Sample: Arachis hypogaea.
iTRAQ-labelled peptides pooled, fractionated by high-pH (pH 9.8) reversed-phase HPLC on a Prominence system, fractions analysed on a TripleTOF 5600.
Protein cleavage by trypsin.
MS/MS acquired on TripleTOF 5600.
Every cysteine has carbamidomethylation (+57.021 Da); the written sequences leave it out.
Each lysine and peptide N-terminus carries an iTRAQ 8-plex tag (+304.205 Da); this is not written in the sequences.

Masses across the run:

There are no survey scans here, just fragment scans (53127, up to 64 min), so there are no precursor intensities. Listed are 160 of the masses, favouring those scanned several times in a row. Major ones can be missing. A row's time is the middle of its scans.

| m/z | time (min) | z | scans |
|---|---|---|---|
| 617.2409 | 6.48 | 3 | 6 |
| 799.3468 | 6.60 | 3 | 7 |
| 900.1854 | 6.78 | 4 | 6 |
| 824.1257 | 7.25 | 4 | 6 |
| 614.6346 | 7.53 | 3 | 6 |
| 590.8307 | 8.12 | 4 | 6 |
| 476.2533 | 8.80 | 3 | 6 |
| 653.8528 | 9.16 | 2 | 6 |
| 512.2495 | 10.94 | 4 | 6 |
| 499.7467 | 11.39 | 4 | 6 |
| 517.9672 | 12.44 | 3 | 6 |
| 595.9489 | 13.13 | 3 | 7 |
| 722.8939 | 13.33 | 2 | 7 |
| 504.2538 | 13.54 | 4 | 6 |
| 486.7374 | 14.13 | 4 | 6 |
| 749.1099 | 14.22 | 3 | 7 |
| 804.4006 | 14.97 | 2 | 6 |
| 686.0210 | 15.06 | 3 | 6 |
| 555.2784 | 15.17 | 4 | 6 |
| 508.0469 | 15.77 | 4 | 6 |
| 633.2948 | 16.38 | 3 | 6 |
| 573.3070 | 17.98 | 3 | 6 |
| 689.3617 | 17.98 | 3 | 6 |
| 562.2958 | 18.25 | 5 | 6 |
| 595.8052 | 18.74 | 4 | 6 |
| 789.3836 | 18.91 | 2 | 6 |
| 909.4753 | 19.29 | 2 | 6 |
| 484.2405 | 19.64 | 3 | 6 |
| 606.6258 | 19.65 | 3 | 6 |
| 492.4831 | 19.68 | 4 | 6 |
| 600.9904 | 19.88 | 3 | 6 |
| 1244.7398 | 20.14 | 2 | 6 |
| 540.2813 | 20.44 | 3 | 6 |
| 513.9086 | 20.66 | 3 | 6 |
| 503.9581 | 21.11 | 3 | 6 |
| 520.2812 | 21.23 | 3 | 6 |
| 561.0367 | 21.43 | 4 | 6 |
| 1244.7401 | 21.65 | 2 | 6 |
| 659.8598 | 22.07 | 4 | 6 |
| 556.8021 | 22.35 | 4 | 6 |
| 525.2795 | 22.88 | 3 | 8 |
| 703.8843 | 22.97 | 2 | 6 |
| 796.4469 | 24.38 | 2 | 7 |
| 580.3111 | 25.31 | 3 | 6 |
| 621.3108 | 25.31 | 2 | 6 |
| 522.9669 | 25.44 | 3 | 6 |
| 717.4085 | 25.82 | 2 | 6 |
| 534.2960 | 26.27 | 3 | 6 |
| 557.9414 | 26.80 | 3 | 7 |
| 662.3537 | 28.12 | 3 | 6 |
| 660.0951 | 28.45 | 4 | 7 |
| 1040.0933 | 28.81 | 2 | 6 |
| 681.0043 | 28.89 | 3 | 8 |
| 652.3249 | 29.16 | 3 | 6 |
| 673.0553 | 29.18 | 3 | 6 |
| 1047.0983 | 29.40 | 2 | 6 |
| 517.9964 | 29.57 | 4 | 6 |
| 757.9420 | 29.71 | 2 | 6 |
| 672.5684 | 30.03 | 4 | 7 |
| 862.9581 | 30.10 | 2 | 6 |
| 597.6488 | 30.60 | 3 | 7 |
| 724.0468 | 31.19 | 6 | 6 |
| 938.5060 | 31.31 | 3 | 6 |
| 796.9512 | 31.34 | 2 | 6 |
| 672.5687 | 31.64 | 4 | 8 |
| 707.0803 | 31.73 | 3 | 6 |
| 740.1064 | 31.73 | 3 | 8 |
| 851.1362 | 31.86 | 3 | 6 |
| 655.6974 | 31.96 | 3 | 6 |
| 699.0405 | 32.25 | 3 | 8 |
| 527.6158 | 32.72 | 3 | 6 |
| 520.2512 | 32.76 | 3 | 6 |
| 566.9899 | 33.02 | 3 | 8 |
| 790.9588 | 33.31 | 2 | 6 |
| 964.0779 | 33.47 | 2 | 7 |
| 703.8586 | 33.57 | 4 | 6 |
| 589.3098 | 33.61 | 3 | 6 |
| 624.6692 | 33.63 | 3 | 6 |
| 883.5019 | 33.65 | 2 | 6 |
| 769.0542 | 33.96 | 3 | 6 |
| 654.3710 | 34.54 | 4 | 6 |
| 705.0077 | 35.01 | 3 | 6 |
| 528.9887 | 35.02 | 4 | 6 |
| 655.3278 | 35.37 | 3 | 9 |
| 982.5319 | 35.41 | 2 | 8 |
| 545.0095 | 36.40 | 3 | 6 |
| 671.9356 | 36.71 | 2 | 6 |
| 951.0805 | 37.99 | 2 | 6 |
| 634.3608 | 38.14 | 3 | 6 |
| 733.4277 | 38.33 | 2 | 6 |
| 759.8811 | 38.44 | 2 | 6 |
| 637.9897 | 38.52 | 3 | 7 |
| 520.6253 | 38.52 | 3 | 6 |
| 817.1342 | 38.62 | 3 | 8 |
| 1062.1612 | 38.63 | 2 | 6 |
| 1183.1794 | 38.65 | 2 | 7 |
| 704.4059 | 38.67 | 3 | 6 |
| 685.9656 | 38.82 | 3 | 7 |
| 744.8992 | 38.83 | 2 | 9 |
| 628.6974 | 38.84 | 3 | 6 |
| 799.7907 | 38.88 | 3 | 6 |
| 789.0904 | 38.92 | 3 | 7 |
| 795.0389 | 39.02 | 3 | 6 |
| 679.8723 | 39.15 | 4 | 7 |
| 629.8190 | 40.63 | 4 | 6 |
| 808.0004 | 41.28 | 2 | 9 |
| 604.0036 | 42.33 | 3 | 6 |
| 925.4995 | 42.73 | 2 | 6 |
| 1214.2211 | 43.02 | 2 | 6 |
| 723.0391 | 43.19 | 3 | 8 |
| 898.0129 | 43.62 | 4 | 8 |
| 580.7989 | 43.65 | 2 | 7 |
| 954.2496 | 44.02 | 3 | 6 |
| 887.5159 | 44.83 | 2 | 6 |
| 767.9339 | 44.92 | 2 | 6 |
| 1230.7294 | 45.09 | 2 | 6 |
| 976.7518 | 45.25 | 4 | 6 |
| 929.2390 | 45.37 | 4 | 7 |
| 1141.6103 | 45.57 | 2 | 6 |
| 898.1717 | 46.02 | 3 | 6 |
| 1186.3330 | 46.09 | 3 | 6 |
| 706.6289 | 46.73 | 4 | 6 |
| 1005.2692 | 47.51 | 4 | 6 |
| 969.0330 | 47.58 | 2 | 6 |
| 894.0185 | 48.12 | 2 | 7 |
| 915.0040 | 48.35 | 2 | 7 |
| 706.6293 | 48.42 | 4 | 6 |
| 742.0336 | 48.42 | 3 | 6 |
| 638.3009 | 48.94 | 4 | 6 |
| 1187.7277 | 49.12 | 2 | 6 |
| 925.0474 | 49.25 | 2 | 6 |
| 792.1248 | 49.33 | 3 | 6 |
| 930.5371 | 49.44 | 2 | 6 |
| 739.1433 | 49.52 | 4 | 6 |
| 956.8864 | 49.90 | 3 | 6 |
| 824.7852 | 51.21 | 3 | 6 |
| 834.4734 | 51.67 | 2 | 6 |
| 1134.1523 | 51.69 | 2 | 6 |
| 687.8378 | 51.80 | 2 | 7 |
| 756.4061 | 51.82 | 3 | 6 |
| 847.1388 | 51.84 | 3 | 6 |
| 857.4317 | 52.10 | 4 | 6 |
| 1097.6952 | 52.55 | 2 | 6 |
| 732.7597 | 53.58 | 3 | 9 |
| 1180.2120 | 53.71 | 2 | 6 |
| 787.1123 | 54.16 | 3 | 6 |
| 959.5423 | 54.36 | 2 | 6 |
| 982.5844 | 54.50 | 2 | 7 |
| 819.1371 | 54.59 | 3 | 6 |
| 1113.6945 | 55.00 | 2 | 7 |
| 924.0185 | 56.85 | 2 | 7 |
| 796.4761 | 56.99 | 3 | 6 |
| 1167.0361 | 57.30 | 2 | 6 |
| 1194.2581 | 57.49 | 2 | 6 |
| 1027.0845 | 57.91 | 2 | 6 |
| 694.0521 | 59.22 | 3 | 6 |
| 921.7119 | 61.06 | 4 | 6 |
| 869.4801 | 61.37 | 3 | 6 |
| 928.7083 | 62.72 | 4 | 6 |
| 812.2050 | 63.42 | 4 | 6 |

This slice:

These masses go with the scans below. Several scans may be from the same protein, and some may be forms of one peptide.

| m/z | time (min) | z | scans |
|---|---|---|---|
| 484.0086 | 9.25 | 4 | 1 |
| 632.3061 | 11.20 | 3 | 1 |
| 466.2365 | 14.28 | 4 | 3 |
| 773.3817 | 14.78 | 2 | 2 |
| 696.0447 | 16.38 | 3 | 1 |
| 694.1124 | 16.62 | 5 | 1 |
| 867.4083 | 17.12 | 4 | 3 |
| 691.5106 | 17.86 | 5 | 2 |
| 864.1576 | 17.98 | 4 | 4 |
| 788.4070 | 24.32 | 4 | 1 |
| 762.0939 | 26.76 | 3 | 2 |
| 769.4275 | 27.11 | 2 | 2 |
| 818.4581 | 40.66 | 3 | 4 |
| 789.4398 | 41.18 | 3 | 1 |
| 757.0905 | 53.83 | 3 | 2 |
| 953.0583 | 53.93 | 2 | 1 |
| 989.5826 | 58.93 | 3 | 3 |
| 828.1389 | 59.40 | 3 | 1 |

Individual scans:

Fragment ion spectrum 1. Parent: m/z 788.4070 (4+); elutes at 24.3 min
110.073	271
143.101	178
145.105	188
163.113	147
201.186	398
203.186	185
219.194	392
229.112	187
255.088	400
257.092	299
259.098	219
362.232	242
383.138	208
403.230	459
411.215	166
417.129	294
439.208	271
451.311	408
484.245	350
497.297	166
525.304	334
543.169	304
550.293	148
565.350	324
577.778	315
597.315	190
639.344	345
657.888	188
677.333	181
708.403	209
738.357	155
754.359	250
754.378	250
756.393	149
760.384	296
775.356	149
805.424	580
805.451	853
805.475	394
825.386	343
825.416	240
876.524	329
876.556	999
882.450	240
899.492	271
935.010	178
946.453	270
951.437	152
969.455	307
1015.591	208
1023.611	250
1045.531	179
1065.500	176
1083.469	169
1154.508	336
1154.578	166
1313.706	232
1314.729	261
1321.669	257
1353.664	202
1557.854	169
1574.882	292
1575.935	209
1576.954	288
Ion assignments: 110.073 imm. H; 362.232 b1; 439.208 int PGHF; 451.311 y1; 497.297 a2; 525.304 b2; 565.350 y3; 639.344 b4; 657.888 y10++; 754.359 b5; 825.416 b6; 876.556 y6; 899.492 y15++; 935.010 y16++; 951.437 b8-H2O; 969.455 b8; 1023.611 y7; 1065.500 b9-H2O; 1314.729 y10
Best candidate: GYGGN[Deamidated]AGSNAQAPSIADPGHFPTLGGK (very strong, 98%)

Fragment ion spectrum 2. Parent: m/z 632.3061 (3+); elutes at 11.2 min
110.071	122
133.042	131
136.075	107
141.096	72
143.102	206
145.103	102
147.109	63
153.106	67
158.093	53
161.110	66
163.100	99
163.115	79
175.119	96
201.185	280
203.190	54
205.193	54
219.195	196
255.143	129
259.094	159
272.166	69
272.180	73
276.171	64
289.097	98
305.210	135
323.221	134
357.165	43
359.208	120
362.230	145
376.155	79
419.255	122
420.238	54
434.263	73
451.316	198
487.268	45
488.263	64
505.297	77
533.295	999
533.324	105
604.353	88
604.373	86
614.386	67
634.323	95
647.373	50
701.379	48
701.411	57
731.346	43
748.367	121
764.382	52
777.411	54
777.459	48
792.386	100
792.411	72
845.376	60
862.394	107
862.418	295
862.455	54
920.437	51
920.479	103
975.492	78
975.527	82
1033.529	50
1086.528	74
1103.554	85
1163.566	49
Ion assignments: 133.042 imm. C(cam); 158.093 y1-NH3; 175.119 y1; 255.143 y2-NH3; 272.166 y2; 289.097 int CQ; 305.210 cleaved tag; 359.208 y3; 362.230 b1; 419.255 b2; 487.268 y4; 488.263 y8++; 505.297 a3; 533.295 b3; 634.323 y5; 731.346 y6-NH3; 748.367 y6; 792.386 b5; 845.376 y7-NH3; 862.418 y7; 920.437 b6; 975.492 y8; 1033.529 b7; 1086.528 y9-NH3; 1103.554 y9
Best candidate: GGNVCQINNFQSPR (very strong, 99%)

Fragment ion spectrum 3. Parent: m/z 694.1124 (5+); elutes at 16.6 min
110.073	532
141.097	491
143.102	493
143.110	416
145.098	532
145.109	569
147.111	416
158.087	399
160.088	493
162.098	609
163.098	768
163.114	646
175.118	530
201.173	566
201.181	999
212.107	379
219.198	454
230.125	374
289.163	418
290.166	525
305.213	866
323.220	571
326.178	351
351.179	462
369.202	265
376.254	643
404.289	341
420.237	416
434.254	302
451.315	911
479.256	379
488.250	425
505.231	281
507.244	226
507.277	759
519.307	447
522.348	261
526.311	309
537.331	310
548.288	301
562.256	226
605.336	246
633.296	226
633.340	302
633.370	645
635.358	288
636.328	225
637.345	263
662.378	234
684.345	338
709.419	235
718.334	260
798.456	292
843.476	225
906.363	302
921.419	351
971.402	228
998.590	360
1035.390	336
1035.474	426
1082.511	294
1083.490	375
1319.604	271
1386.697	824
Ion assignments: 175.118 y1; 305.213 cleaved tag; 420.237 b1; 488.250 y4; 507.277 b2; 684.345 y6-NH3; 921.419 b6; 971.402 y9-NH3; 1035.474 b7
Best candidate: DSPSDDNSFPAAGGPANQVAFEGDDGRPSER (weak, 60%)

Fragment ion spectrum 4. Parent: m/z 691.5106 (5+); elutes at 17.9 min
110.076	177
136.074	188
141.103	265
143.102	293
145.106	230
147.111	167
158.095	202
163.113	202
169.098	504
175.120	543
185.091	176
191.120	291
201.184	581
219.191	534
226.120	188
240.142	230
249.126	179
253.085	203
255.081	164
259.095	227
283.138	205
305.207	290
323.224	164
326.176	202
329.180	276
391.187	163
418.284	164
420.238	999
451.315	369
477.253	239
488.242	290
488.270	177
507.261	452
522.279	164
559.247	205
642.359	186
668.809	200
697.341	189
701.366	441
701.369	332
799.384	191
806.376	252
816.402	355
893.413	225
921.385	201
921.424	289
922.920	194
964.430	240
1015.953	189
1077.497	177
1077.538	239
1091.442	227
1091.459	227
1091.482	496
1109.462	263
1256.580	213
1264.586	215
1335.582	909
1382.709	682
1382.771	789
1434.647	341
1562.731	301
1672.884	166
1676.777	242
Ion assignments: 158.095 y1-NH3; 175.120 y1; 226.120 int GPA; 283.138 int PAN; 391.187 y3; 420.238 b1; 488.242 y4; 559.247 y10++; 701.369 y6; 799.384 y7-NH3; 806.376 b5; 816.402 y7; 893.413 a6; 921.424 b6; 922.920 y17++; 1091.482 b8-H2O; 1256.580 b9; 1335.582 y12; 1434.647 y13; 1562.731 y14; 1676.777 y15
Best candidate: DSPSDDTSFPAAGGPANQVAFEGDDGRPSER (very strong, 99%)

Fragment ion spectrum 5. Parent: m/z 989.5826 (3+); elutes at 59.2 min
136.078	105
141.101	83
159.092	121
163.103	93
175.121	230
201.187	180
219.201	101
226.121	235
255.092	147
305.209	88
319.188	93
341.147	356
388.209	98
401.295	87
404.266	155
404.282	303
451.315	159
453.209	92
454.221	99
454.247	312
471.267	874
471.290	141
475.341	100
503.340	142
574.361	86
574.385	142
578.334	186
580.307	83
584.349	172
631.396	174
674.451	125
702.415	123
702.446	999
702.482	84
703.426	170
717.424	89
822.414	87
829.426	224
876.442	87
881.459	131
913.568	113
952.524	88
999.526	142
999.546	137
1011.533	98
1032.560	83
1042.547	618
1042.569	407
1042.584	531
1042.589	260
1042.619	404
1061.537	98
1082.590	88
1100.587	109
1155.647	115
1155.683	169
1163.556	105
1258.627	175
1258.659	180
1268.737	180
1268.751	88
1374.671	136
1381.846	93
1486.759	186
Ion assignments: 175.121 y1; 226.121 int PQ; 341.147 int PNE; 404.282 b1; 454.247 y4-NH3; 471.267 y4; 503.340 b2; 574.385 b3; 584.349 y5; 631.396 b4; 674.451 a5; 702.446 b5; 829.426 y7; 999.546 y9; 1042.584 b8; 1082.590 y10-H2O; 1100.587 y10; 1155.683 b9; 1258.659 y12; 1268.751 b10; 1381.846 b11; 1486.759 y14
Best candidate: VVAGAPNEILLVLDGTTGLNMLPQAR (very strong, 99%)

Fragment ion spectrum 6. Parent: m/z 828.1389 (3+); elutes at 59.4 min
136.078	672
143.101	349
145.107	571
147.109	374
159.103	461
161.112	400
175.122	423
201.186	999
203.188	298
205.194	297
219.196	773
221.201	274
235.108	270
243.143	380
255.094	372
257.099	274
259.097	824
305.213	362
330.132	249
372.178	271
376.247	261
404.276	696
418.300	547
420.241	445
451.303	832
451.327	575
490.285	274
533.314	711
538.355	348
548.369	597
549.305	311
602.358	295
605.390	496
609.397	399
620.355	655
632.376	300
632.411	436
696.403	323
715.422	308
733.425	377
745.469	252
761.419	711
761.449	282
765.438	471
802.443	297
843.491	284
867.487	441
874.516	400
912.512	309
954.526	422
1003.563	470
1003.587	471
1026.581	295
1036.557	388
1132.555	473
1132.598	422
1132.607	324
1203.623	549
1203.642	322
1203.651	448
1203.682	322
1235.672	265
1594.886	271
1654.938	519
Ion assignments: 305.213 cleaved tag; 404.276 b1; 548.369 y2; 605.390 y3; 761.449 b4; 867.487 y5; 874.516 b5; 954.526 y6; 1003.563 b6; 1036.557 y7-NH3; 1132.607 b7; 1203.642 b8
Best candidate: VLDELEEALLVSDFGPK (very strong, 99%)

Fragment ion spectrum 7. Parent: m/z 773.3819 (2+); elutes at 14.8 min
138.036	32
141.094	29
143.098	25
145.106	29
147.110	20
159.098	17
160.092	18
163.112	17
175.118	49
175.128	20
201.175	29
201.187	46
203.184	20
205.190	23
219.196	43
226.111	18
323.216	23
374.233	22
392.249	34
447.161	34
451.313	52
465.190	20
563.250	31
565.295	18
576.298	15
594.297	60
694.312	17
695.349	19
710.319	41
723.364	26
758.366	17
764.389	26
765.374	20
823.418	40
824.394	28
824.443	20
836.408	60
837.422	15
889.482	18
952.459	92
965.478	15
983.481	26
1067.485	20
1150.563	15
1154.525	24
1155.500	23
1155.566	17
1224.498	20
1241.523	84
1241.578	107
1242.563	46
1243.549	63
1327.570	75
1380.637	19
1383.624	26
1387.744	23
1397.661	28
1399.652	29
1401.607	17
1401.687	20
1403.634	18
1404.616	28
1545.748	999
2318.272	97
Ion assignments: 175.118 y1; 392.249 b1; 447.161 y3-NH3; 563.250 y4; 576.298 b3-H2O; 594.297 b3; 710.319 y5; 764.389 p-H2O++; 823.418 y6; 952.459 y7; 965.478 b6-H2O; 983.481 b6; 1067.485 y8; 1154.525 y9; 1545.748 p
Best candidate: SSDEIFVCER (very strong, 99%)

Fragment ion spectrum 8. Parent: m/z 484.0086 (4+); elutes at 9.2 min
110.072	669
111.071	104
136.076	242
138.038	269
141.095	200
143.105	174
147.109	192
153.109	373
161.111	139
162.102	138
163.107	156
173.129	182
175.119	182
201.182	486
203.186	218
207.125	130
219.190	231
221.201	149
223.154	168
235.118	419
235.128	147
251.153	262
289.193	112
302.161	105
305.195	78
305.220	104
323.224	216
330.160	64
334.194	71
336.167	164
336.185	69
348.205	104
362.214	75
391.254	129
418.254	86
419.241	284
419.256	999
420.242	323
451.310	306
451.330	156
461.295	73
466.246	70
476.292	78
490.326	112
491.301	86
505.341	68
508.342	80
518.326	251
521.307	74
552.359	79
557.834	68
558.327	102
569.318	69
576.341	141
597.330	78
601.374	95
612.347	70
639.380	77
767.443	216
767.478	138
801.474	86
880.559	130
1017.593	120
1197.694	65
Ion assignments: -
Best candidate: no peptide assigned

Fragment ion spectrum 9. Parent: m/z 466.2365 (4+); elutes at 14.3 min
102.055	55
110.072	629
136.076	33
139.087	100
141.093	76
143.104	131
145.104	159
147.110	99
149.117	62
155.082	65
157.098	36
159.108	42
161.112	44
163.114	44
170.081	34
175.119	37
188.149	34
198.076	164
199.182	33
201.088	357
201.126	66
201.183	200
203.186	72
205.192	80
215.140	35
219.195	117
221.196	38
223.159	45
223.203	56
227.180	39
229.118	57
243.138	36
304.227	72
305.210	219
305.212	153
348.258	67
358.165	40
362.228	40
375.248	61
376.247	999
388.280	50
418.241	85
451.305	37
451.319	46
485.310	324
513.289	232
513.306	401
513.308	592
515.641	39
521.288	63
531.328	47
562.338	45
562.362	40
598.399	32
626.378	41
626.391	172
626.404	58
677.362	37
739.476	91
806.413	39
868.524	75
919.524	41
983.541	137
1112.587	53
Ion assignments: -
Best candidate: unidentified

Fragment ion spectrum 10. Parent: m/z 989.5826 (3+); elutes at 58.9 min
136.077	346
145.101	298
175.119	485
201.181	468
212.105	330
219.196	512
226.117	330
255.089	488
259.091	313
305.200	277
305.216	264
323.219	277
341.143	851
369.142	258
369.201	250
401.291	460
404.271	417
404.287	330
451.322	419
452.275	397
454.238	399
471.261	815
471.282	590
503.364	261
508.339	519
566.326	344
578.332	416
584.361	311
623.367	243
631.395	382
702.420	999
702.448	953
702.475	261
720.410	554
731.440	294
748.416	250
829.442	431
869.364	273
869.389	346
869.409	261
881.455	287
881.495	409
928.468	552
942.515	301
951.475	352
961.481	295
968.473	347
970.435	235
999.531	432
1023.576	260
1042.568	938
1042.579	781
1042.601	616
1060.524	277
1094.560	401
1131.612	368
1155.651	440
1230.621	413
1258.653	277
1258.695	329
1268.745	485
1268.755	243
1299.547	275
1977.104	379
The same precursor as scan 5 and at about the same time. Shared peaks include scan 5's b8, b10, y1, y4, y5, y7, y9 and y12.
Ion assignments: 175.119 y1; 226.117 int GAP; 341.143 int PNE; 404.287 b1; 454.238 y4-NH3; 471.261 y4; 584.361 y5; 702.448 b5; 829.442 y7; 942.515 y8; 999.531 y9; 1042.579 b8; 1155.651 b9; 1258.653 y12; 1268.755 b10
Best candidate: VVAGAPNEILLVLDGTTGLNMLPQAR (strong, 90%)

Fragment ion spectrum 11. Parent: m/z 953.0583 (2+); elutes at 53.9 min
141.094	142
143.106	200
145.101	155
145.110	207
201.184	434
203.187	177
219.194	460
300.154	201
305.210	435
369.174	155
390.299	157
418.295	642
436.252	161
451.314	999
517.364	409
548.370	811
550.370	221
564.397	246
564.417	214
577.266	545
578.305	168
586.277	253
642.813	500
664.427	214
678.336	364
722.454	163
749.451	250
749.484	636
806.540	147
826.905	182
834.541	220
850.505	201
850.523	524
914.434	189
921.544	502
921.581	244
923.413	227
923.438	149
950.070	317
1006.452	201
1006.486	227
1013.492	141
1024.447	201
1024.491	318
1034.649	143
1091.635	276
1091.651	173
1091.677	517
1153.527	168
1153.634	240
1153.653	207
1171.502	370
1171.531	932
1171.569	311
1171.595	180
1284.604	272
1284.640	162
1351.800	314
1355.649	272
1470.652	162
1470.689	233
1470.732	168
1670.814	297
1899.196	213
Ion assignments: 305.210 cleaved tag; 436.252 b1; 451.314 y1; 564.397 y2; 914.434 b5
Best candidate: MFMEAVIQSLK (moderate, 80%)

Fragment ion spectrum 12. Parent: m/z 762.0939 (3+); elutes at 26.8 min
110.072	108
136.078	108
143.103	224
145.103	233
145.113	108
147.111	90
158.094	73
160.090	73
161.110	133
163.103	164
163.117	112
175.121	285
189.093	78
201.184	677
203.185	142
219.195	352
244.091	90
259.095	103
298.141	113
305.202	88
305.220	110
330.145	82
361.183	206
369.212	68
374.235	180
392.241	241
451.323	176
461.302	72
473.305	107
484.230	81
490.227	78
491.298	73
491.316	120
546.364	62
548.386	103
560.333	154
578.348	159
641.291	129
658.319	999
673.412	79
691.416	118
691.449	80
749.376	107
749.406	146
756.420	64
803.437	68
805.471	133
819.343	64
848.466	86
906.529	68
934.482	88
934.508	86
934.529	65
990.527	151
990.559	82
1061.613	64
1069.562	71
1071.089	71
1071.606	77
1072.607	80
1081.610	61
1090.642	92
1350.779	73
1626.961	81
Ion assignments: 158.094 y1-NH3; 175.121 y1; 298.141 int PAE; 361.183 y3; 392.241 b1; 473.305 b2-H2O; 490.227 y4; 491.316 b2; 560.333 b3-H2O; 578.348 b3; 641.291 y6-NH3; 658.319 y6; 673.412 b4-H2O; 691.416 b4; 756.420 p-NH3+++; 805.471 b5; 934.508 b6; 1072.607 y7-H2O; 1350.779 y9; 1626.961 b9
Best candidate: SVSINEFLKPAEGER (very strong, 99%)

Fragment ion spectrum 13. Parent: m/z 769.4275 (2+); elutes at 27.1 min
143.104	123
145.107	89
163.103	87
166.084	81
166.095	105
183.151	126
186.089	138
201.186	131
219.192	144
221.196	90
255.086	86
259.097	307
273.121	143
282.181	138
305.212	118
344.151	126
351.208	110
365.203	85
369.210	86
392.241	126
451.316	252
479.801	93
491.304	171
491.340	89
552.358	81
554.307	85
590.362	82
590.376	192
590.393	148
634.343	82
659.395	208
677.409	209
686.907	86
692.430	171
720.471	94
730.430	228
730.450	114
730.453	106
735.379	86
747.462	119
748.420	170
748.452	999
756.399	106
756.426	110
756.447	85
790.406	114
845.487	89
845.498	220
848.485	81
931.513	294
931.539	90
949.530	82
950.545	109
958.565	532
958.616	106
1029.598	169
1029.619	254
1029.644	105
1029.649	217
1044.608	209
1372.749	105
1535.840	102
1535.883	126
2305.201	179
Ion assignments: 166.084 y1; 282.181 int API; 305.212 cleaved tag; 344.151 int ASGQ; 369.210 int SAPI; 392.241 b1; 491.304 b2; 590.376 b3; 659.395 b4-H2O; 677.409 b4; 730.430 b5-H2O; 748.452 b5; 790.406 y8; 845.498 b6; 958.565 b7; 1029.619 b8; 1372.749 b12
Best candidate: SVVSAPIASGQAF (very strong, 99%)

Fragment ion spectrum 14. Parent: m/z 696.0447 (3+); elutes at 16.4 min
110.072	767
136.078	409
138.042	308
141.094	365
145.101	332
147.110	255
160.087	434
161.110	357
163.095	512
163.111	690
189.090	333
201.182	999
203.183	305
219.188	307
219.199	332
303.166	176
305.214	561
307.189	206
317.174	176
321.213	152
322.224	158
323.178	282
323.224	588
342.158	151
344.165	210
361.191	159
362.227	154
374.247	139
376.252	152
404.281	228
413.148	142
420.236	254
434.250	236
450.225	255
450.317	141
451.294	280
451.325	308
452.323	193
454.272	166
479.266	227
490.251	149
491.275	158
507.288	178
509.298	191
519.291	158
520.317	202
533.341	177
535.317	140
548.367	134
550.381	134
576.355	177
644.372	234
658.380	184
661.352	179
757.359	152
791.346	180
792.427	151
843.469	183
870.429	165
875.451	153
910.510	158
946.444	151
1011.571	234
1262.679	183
Ion assignments: -
Best candidate: none found

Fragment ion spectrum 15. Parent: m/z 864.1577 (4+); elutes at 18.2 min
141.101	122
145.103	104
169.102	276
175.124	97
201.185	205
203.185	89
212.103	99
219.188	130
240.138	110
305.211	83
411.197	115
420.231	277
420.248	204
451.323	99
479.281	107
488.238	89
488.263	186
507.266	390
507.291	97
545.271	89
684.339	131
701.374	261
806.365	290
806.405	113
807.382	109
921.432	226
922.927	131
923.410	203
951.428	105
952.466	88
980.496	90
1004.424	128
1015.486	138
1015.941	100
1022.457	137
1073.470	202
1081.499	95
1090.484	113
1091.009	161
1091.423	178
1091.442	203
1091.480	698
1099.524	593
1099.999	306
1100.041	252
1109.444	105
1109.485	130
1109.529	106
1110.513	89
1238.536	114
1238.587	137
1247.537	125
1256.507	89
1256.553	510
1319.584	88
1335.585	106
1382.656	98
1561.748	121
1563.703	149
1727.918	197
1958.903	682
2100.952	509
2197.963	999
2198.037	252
Same neutral mass as scan 4, in a different charge state and at about the same time. The peaks in common include scan 4's b1, b9, y4, y6, y12 and y17++.
Ion assignments: 212.103 int GGP; 305.211 cleaved tag; 411.197 int PANQ; 420.248 b1; 479.281 a2; 488.238 y4; 507.266 b2; 684.339 y6-NH3; 701.374 y6; 922.927 y17++; 951.428 y18++; 1015.486 y20++; 1022.457 b7; 1081.499 a8; 1091.009 y22-NH3++; 1091.480 b8-H2O; 1099.524 y22++; 1109.485 b8; 1238.536 b9-H2O; 1247.537 y11-NH3; 1256.553 b9; 1335.585 y12; 1958.903 y19; 2100.952 y21; 2198.037 y22
Best candidate: DSPSDDTSFPAAGGPANQVAFEGDDGRPSER (strong, 90%)

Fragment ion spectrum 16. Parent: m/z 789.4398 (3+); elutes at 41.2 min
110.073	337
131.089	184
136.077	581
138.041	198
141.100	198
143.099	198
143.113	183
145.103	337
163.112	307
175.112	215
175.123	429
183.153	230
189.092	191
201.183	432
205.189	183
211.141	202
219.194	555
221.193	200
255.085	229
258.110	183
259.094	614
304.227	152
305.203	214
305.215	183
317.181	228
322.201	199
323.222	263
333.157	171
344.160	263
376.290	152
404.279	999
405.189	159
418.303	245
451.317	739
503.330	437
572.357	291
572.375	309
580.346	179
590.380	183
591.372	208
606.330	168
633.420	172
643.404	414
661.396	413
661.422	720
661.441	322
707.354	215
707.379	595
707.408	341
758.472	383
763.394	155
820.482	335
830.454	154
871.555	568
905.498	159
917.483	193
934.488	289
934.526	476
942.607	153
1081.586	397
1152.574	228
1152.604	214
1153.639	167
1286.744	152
Ion assignments: 136.077 imm. Y; 305.215 cleaved tag; 333.157 int AFN; 376.290 a1; 404.279 b1; 572.375 b3-H2O; 590.380 b3; 633.420 a4; 643.404 b4-H2O; 661.422 b4; 707.379 y6; 758.472 b5; 820.482 y7; 871.555 b6; 917.483 y8-NH3; 934.526 y8; 942.607 b7; 1081.586 y9; 1152.604 y10
Best candidate: VVSAPIASGQAFNIGNYVVR (very strong, 99%)

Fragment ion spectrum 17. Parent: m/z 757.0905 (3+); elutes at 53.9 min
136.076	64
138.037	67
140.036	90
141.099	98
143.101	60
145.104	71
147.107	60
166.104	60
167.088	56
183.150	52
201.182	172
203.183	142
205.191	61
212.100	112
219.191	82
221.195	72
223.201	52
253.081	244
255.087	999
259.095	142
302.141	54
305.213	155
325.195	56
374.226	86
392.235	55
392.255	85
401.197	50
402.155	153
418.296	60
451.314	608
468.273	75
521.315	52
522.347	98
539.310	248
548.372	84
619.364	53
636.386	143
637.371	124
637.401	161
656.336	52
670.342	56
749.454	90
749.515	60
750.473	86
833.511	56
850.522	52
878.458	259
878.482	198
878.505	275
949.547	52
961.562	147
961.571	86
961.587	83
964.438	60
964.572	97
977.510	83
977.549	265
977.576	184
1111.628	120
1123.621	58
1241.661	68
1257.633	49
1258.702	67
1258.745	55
Ion assignments: 392.235 b1; 451.314 y1; 539.310 b2; 637.401 y2; 656.336 int PSFPNL; 749.454 b4; 750.473 y3; 878.482 b5; 961.571 y5; 977.549 b6
Best candidate: SFPLEVPSFPNLWK (very strong, 99%)

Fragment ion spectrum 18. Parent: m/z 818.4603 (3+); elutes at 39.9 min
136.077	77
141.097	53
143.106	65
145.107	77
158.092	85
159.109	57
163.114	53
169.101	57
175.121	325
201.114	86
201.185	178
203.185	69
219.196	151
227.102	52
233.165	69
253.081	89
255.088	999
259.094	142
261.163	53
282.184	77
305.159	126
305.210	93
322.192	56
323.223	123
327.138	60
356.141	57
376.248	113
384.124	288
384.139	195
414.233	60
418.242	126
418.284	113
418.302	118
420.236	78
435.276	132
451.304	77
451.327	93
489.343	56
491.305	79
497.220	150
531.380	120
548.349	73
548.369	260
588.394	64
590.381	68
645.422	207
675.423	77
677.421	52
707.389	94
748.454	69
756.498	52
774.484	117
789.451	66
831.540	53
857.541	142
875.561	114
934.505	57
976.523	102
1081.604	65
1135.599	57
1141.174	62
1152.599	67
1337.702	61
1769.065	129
Compared with scan 16, the neutral mass is about 87.06 Da heavier. Recurring here: that scan's y6, y8 and y10.
Ion assignments: 136.077 imm. Y; 158.092 y1-NH3; 175.121 y1; 491.305 b2; 590.381 b3; 677.421 b4; 707.389 y6; 748.454 b5; 934.505 y8; 1135.599 y10-NH3; 1152.599 y10; 1337.702 y12
Best candidate: SVVSAPIASGQAFNIGNYVVR (strong, 90%)

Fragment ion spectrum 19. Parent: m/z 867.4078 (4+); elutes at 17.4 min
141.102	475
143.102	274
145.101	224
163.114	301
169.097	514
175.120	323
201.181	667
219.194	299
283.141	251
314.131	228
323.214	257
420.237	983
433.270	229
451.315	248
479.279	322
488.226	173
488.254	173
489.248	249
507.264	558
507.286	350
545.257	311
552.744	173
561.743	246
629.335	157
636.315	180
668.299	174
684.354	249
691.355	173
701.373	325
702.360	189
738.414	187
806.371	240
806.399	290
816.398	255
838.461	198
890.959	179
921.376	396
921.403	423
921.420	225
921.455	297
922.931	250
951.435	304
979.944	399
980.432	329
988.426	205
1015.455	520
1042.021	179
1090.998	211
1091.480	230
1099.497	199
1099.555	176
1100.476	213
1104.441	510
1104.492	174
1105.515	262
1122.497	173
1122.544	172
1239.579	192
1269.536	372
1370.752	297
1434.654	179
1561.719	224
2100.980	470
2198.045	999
Ion assignments: 141.102 int PA-CO; 169.097 int PA; 175.120 y1; 283.141 int PAN; 314.131 int PSE; 420.237 b1; 479.279 a2; 488.254 y4; 507.264 b2; 668.299 y12++; 684.354 y6-NH3; 691.355 b4; 701.373 y6; 806.371 b5; 816.398 y7; 921.403 b6; 922.931 y17++; 951.435 y18++; 979.944 y19++; 988.426 y9; 1015.455 y20++; 1090.998 y22-NH3++; 1099.497 y22++; 1100.476 y10-NH3; 1104.492 b8-H2O; 1122.497 b8; 1269.536 b9; 1434.654 y13; 2100.980 y21; 2198.045 y22
Best candidate: DSPSDDNSFPAAGGPANQVAFEGDDGRPSER (very strong, 99%)

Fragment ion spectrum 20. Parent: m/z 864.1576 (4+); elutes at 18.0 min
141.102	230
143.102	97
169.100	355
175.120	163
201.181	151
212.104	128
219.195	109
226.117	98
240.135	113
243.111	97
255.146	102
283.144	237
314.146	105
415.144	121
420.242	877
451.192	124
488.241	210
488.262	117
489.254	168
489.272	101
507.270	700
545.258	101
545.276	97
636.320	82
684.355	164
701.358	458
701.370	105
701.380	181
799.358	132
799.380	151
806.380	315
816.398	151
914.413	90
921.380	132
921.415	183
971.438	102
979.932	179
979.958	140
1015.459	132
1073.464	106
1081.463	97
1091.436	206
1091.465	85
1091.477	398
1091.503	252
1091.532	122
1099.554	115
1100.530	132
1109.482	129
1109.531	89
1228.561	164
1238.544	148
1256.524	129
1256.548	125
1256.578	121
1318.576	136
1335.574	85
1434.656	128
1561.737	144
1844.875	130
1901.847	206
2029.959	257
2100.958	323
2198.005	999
The same precursor as scan 15 and at about the same time. Recurring here: scan 15's b2, b8, b9, y4, y6, y12, y21 and y22.
Ion assignments: 175.120 y1; 212.104 int GGP; 226.117 int GPA; 240.135 int PAA; 314.146 int ANQ; 415.144 int PSDD; 420.242 b1; 488.241 y4; 489.254 b2-H2O; 507.270 b2; 684.355 y6-NH3; 701.370 y6; 799.358 y7-NH3; 806.380 b5; 816.398 y7; 914.413 y8-NH3; 921.415 b6; 971.438 y19-NH3++; 979.958 y19++; 1015.459 y20++; 1091.477 b8-H2O; 1109.482 b8; 1228.561 a9; 1238.544 b9-H2O; 1256.548 b9; 1318.576 y12-NH3; 1335.574 y12; 1434.656 y13; 1844.875 y17; 1901.847 y18; 2029.959 y20; 2100.958 y21; 2198.005 y22
Best candidate: DSPSDDTSFPAAGGPANQVAFEGDDGRPSER (very strong, 99%)

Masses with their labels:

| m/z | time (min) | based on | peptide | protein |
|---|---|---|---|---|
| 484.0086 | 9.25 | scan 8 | unassigned | - |
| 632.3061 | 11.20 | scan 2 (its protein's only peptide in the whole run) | GGNVCQINNFQSPR | Subtilisin-like protease (A0A445DC98) (rests on one peptide) |
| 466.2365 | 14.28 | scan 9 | unassigned | - |
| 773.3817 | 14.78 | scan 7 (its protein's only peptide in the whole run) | SSDEIFVCER | Thionin-like protein (A0A444XYW6) (rests on one peptide) |
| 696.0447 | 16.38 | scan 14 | unassigned | - |
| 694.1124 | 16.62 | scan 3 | DSPSDDNSFPAAGGPANQVAFEGDDGRPSER (uncertain) | Hyaluronan/mRNA-binding protein domain-containing protein (A0A445BNJ1), if the peptide is right |
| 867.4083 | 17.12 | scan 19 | DSPSDDNSFPAAGGPANQVAFEGDDGRPSER | Hyaluronan/mRNA-binding protein domain-containing protein (A0A445BNJ1) |
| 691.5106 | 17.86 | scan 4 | DSPSDDTSFPAAGGPANQVAFEGDDGRPSER | a variant or close relative of Hyaluronan/mRNA-binding protein domain-containing protein (A0A445BNJ1) |
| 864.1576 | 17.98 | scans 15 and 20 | DSPSDDTSFPAAGGPANQVAFEGDDGRPSER | a variant or close relative of Hyaluronan/mRNA-binding protein domain-containing protein (A0A445BNJ1) |
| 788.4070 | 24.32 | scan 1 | GYGGN[Deamidated]AGSNAQAPSIADPGHFPTLGGK | Hyaluronan/mRNA-binding protein domain-containing protein (A0A445BNJ1) |
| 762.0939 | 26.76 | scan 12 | SVSINEFLKPAEGER | Hyaluronan/mRNA-binding protein domain-containing protein (A0A445BNJ1) |
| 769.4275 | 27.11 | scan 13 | SVVSAPIASGQAF | Peptidase A1 domain-containing protein (A0A445BTN3) |
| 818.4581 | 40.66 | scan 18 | SVVSAPIASGQAFNIGNYVVR | Peptidase A1 domain-containing protein (A0A445BTN3) |
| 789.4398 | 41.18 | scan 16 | VVSAPIASGQAFNIGNYVVR | Peptidase A1 domain-containing protein (A0A445BTN3) |
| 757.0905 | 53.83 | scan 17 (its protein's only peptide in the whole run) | SFPLEVPSFPNLWK | Beta-hexosaminidase (A0A444XU92) (rests on one peptide) |
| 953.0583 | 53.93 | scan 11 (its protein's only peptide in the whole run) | MFMEAVIQSLK (uncertain) | Serine aminopeptidase S33 domain-containing protein (A0A445AX99), if the peptide is right (rests on one peptide) |
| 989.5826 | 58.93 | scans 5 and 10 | VVAGAPNEILLVLDGTTGLNMLPQAR | SRP54-type proteins GTP-binding domain-containing protein (A0A445D2T7) |
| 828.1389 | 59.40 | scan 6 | VLDELEEALLVSDFGPK | SRP54-type proteins GTP-binding domain-containing protein (A0A445D2T7) |

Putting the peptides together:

- Scans 1, 4, 12, 15, 19 and 20: 4 peptides of Hyaluronan/mRNA-binding protein domain-containing protein (Ahy_A09g045974, A0A445BNJ1) or of its close relatives. Scan 3 may belong here too.
- Scans 5, 6 and 10: 2 peptides of SRP54-type proteins GTP-binding domain-containing protein (Ahy_A05g023240, A0A445D2T7). These scans cover residues 103-119 and 286-311 of its 505 residues.
- Scans 13, 16 and 18: 3 peptides of Peptidase A1 domain-containing protein (Ahy_A08g038528, A0A445BTN3). These scans cover residues 113-133 of its 469 residues.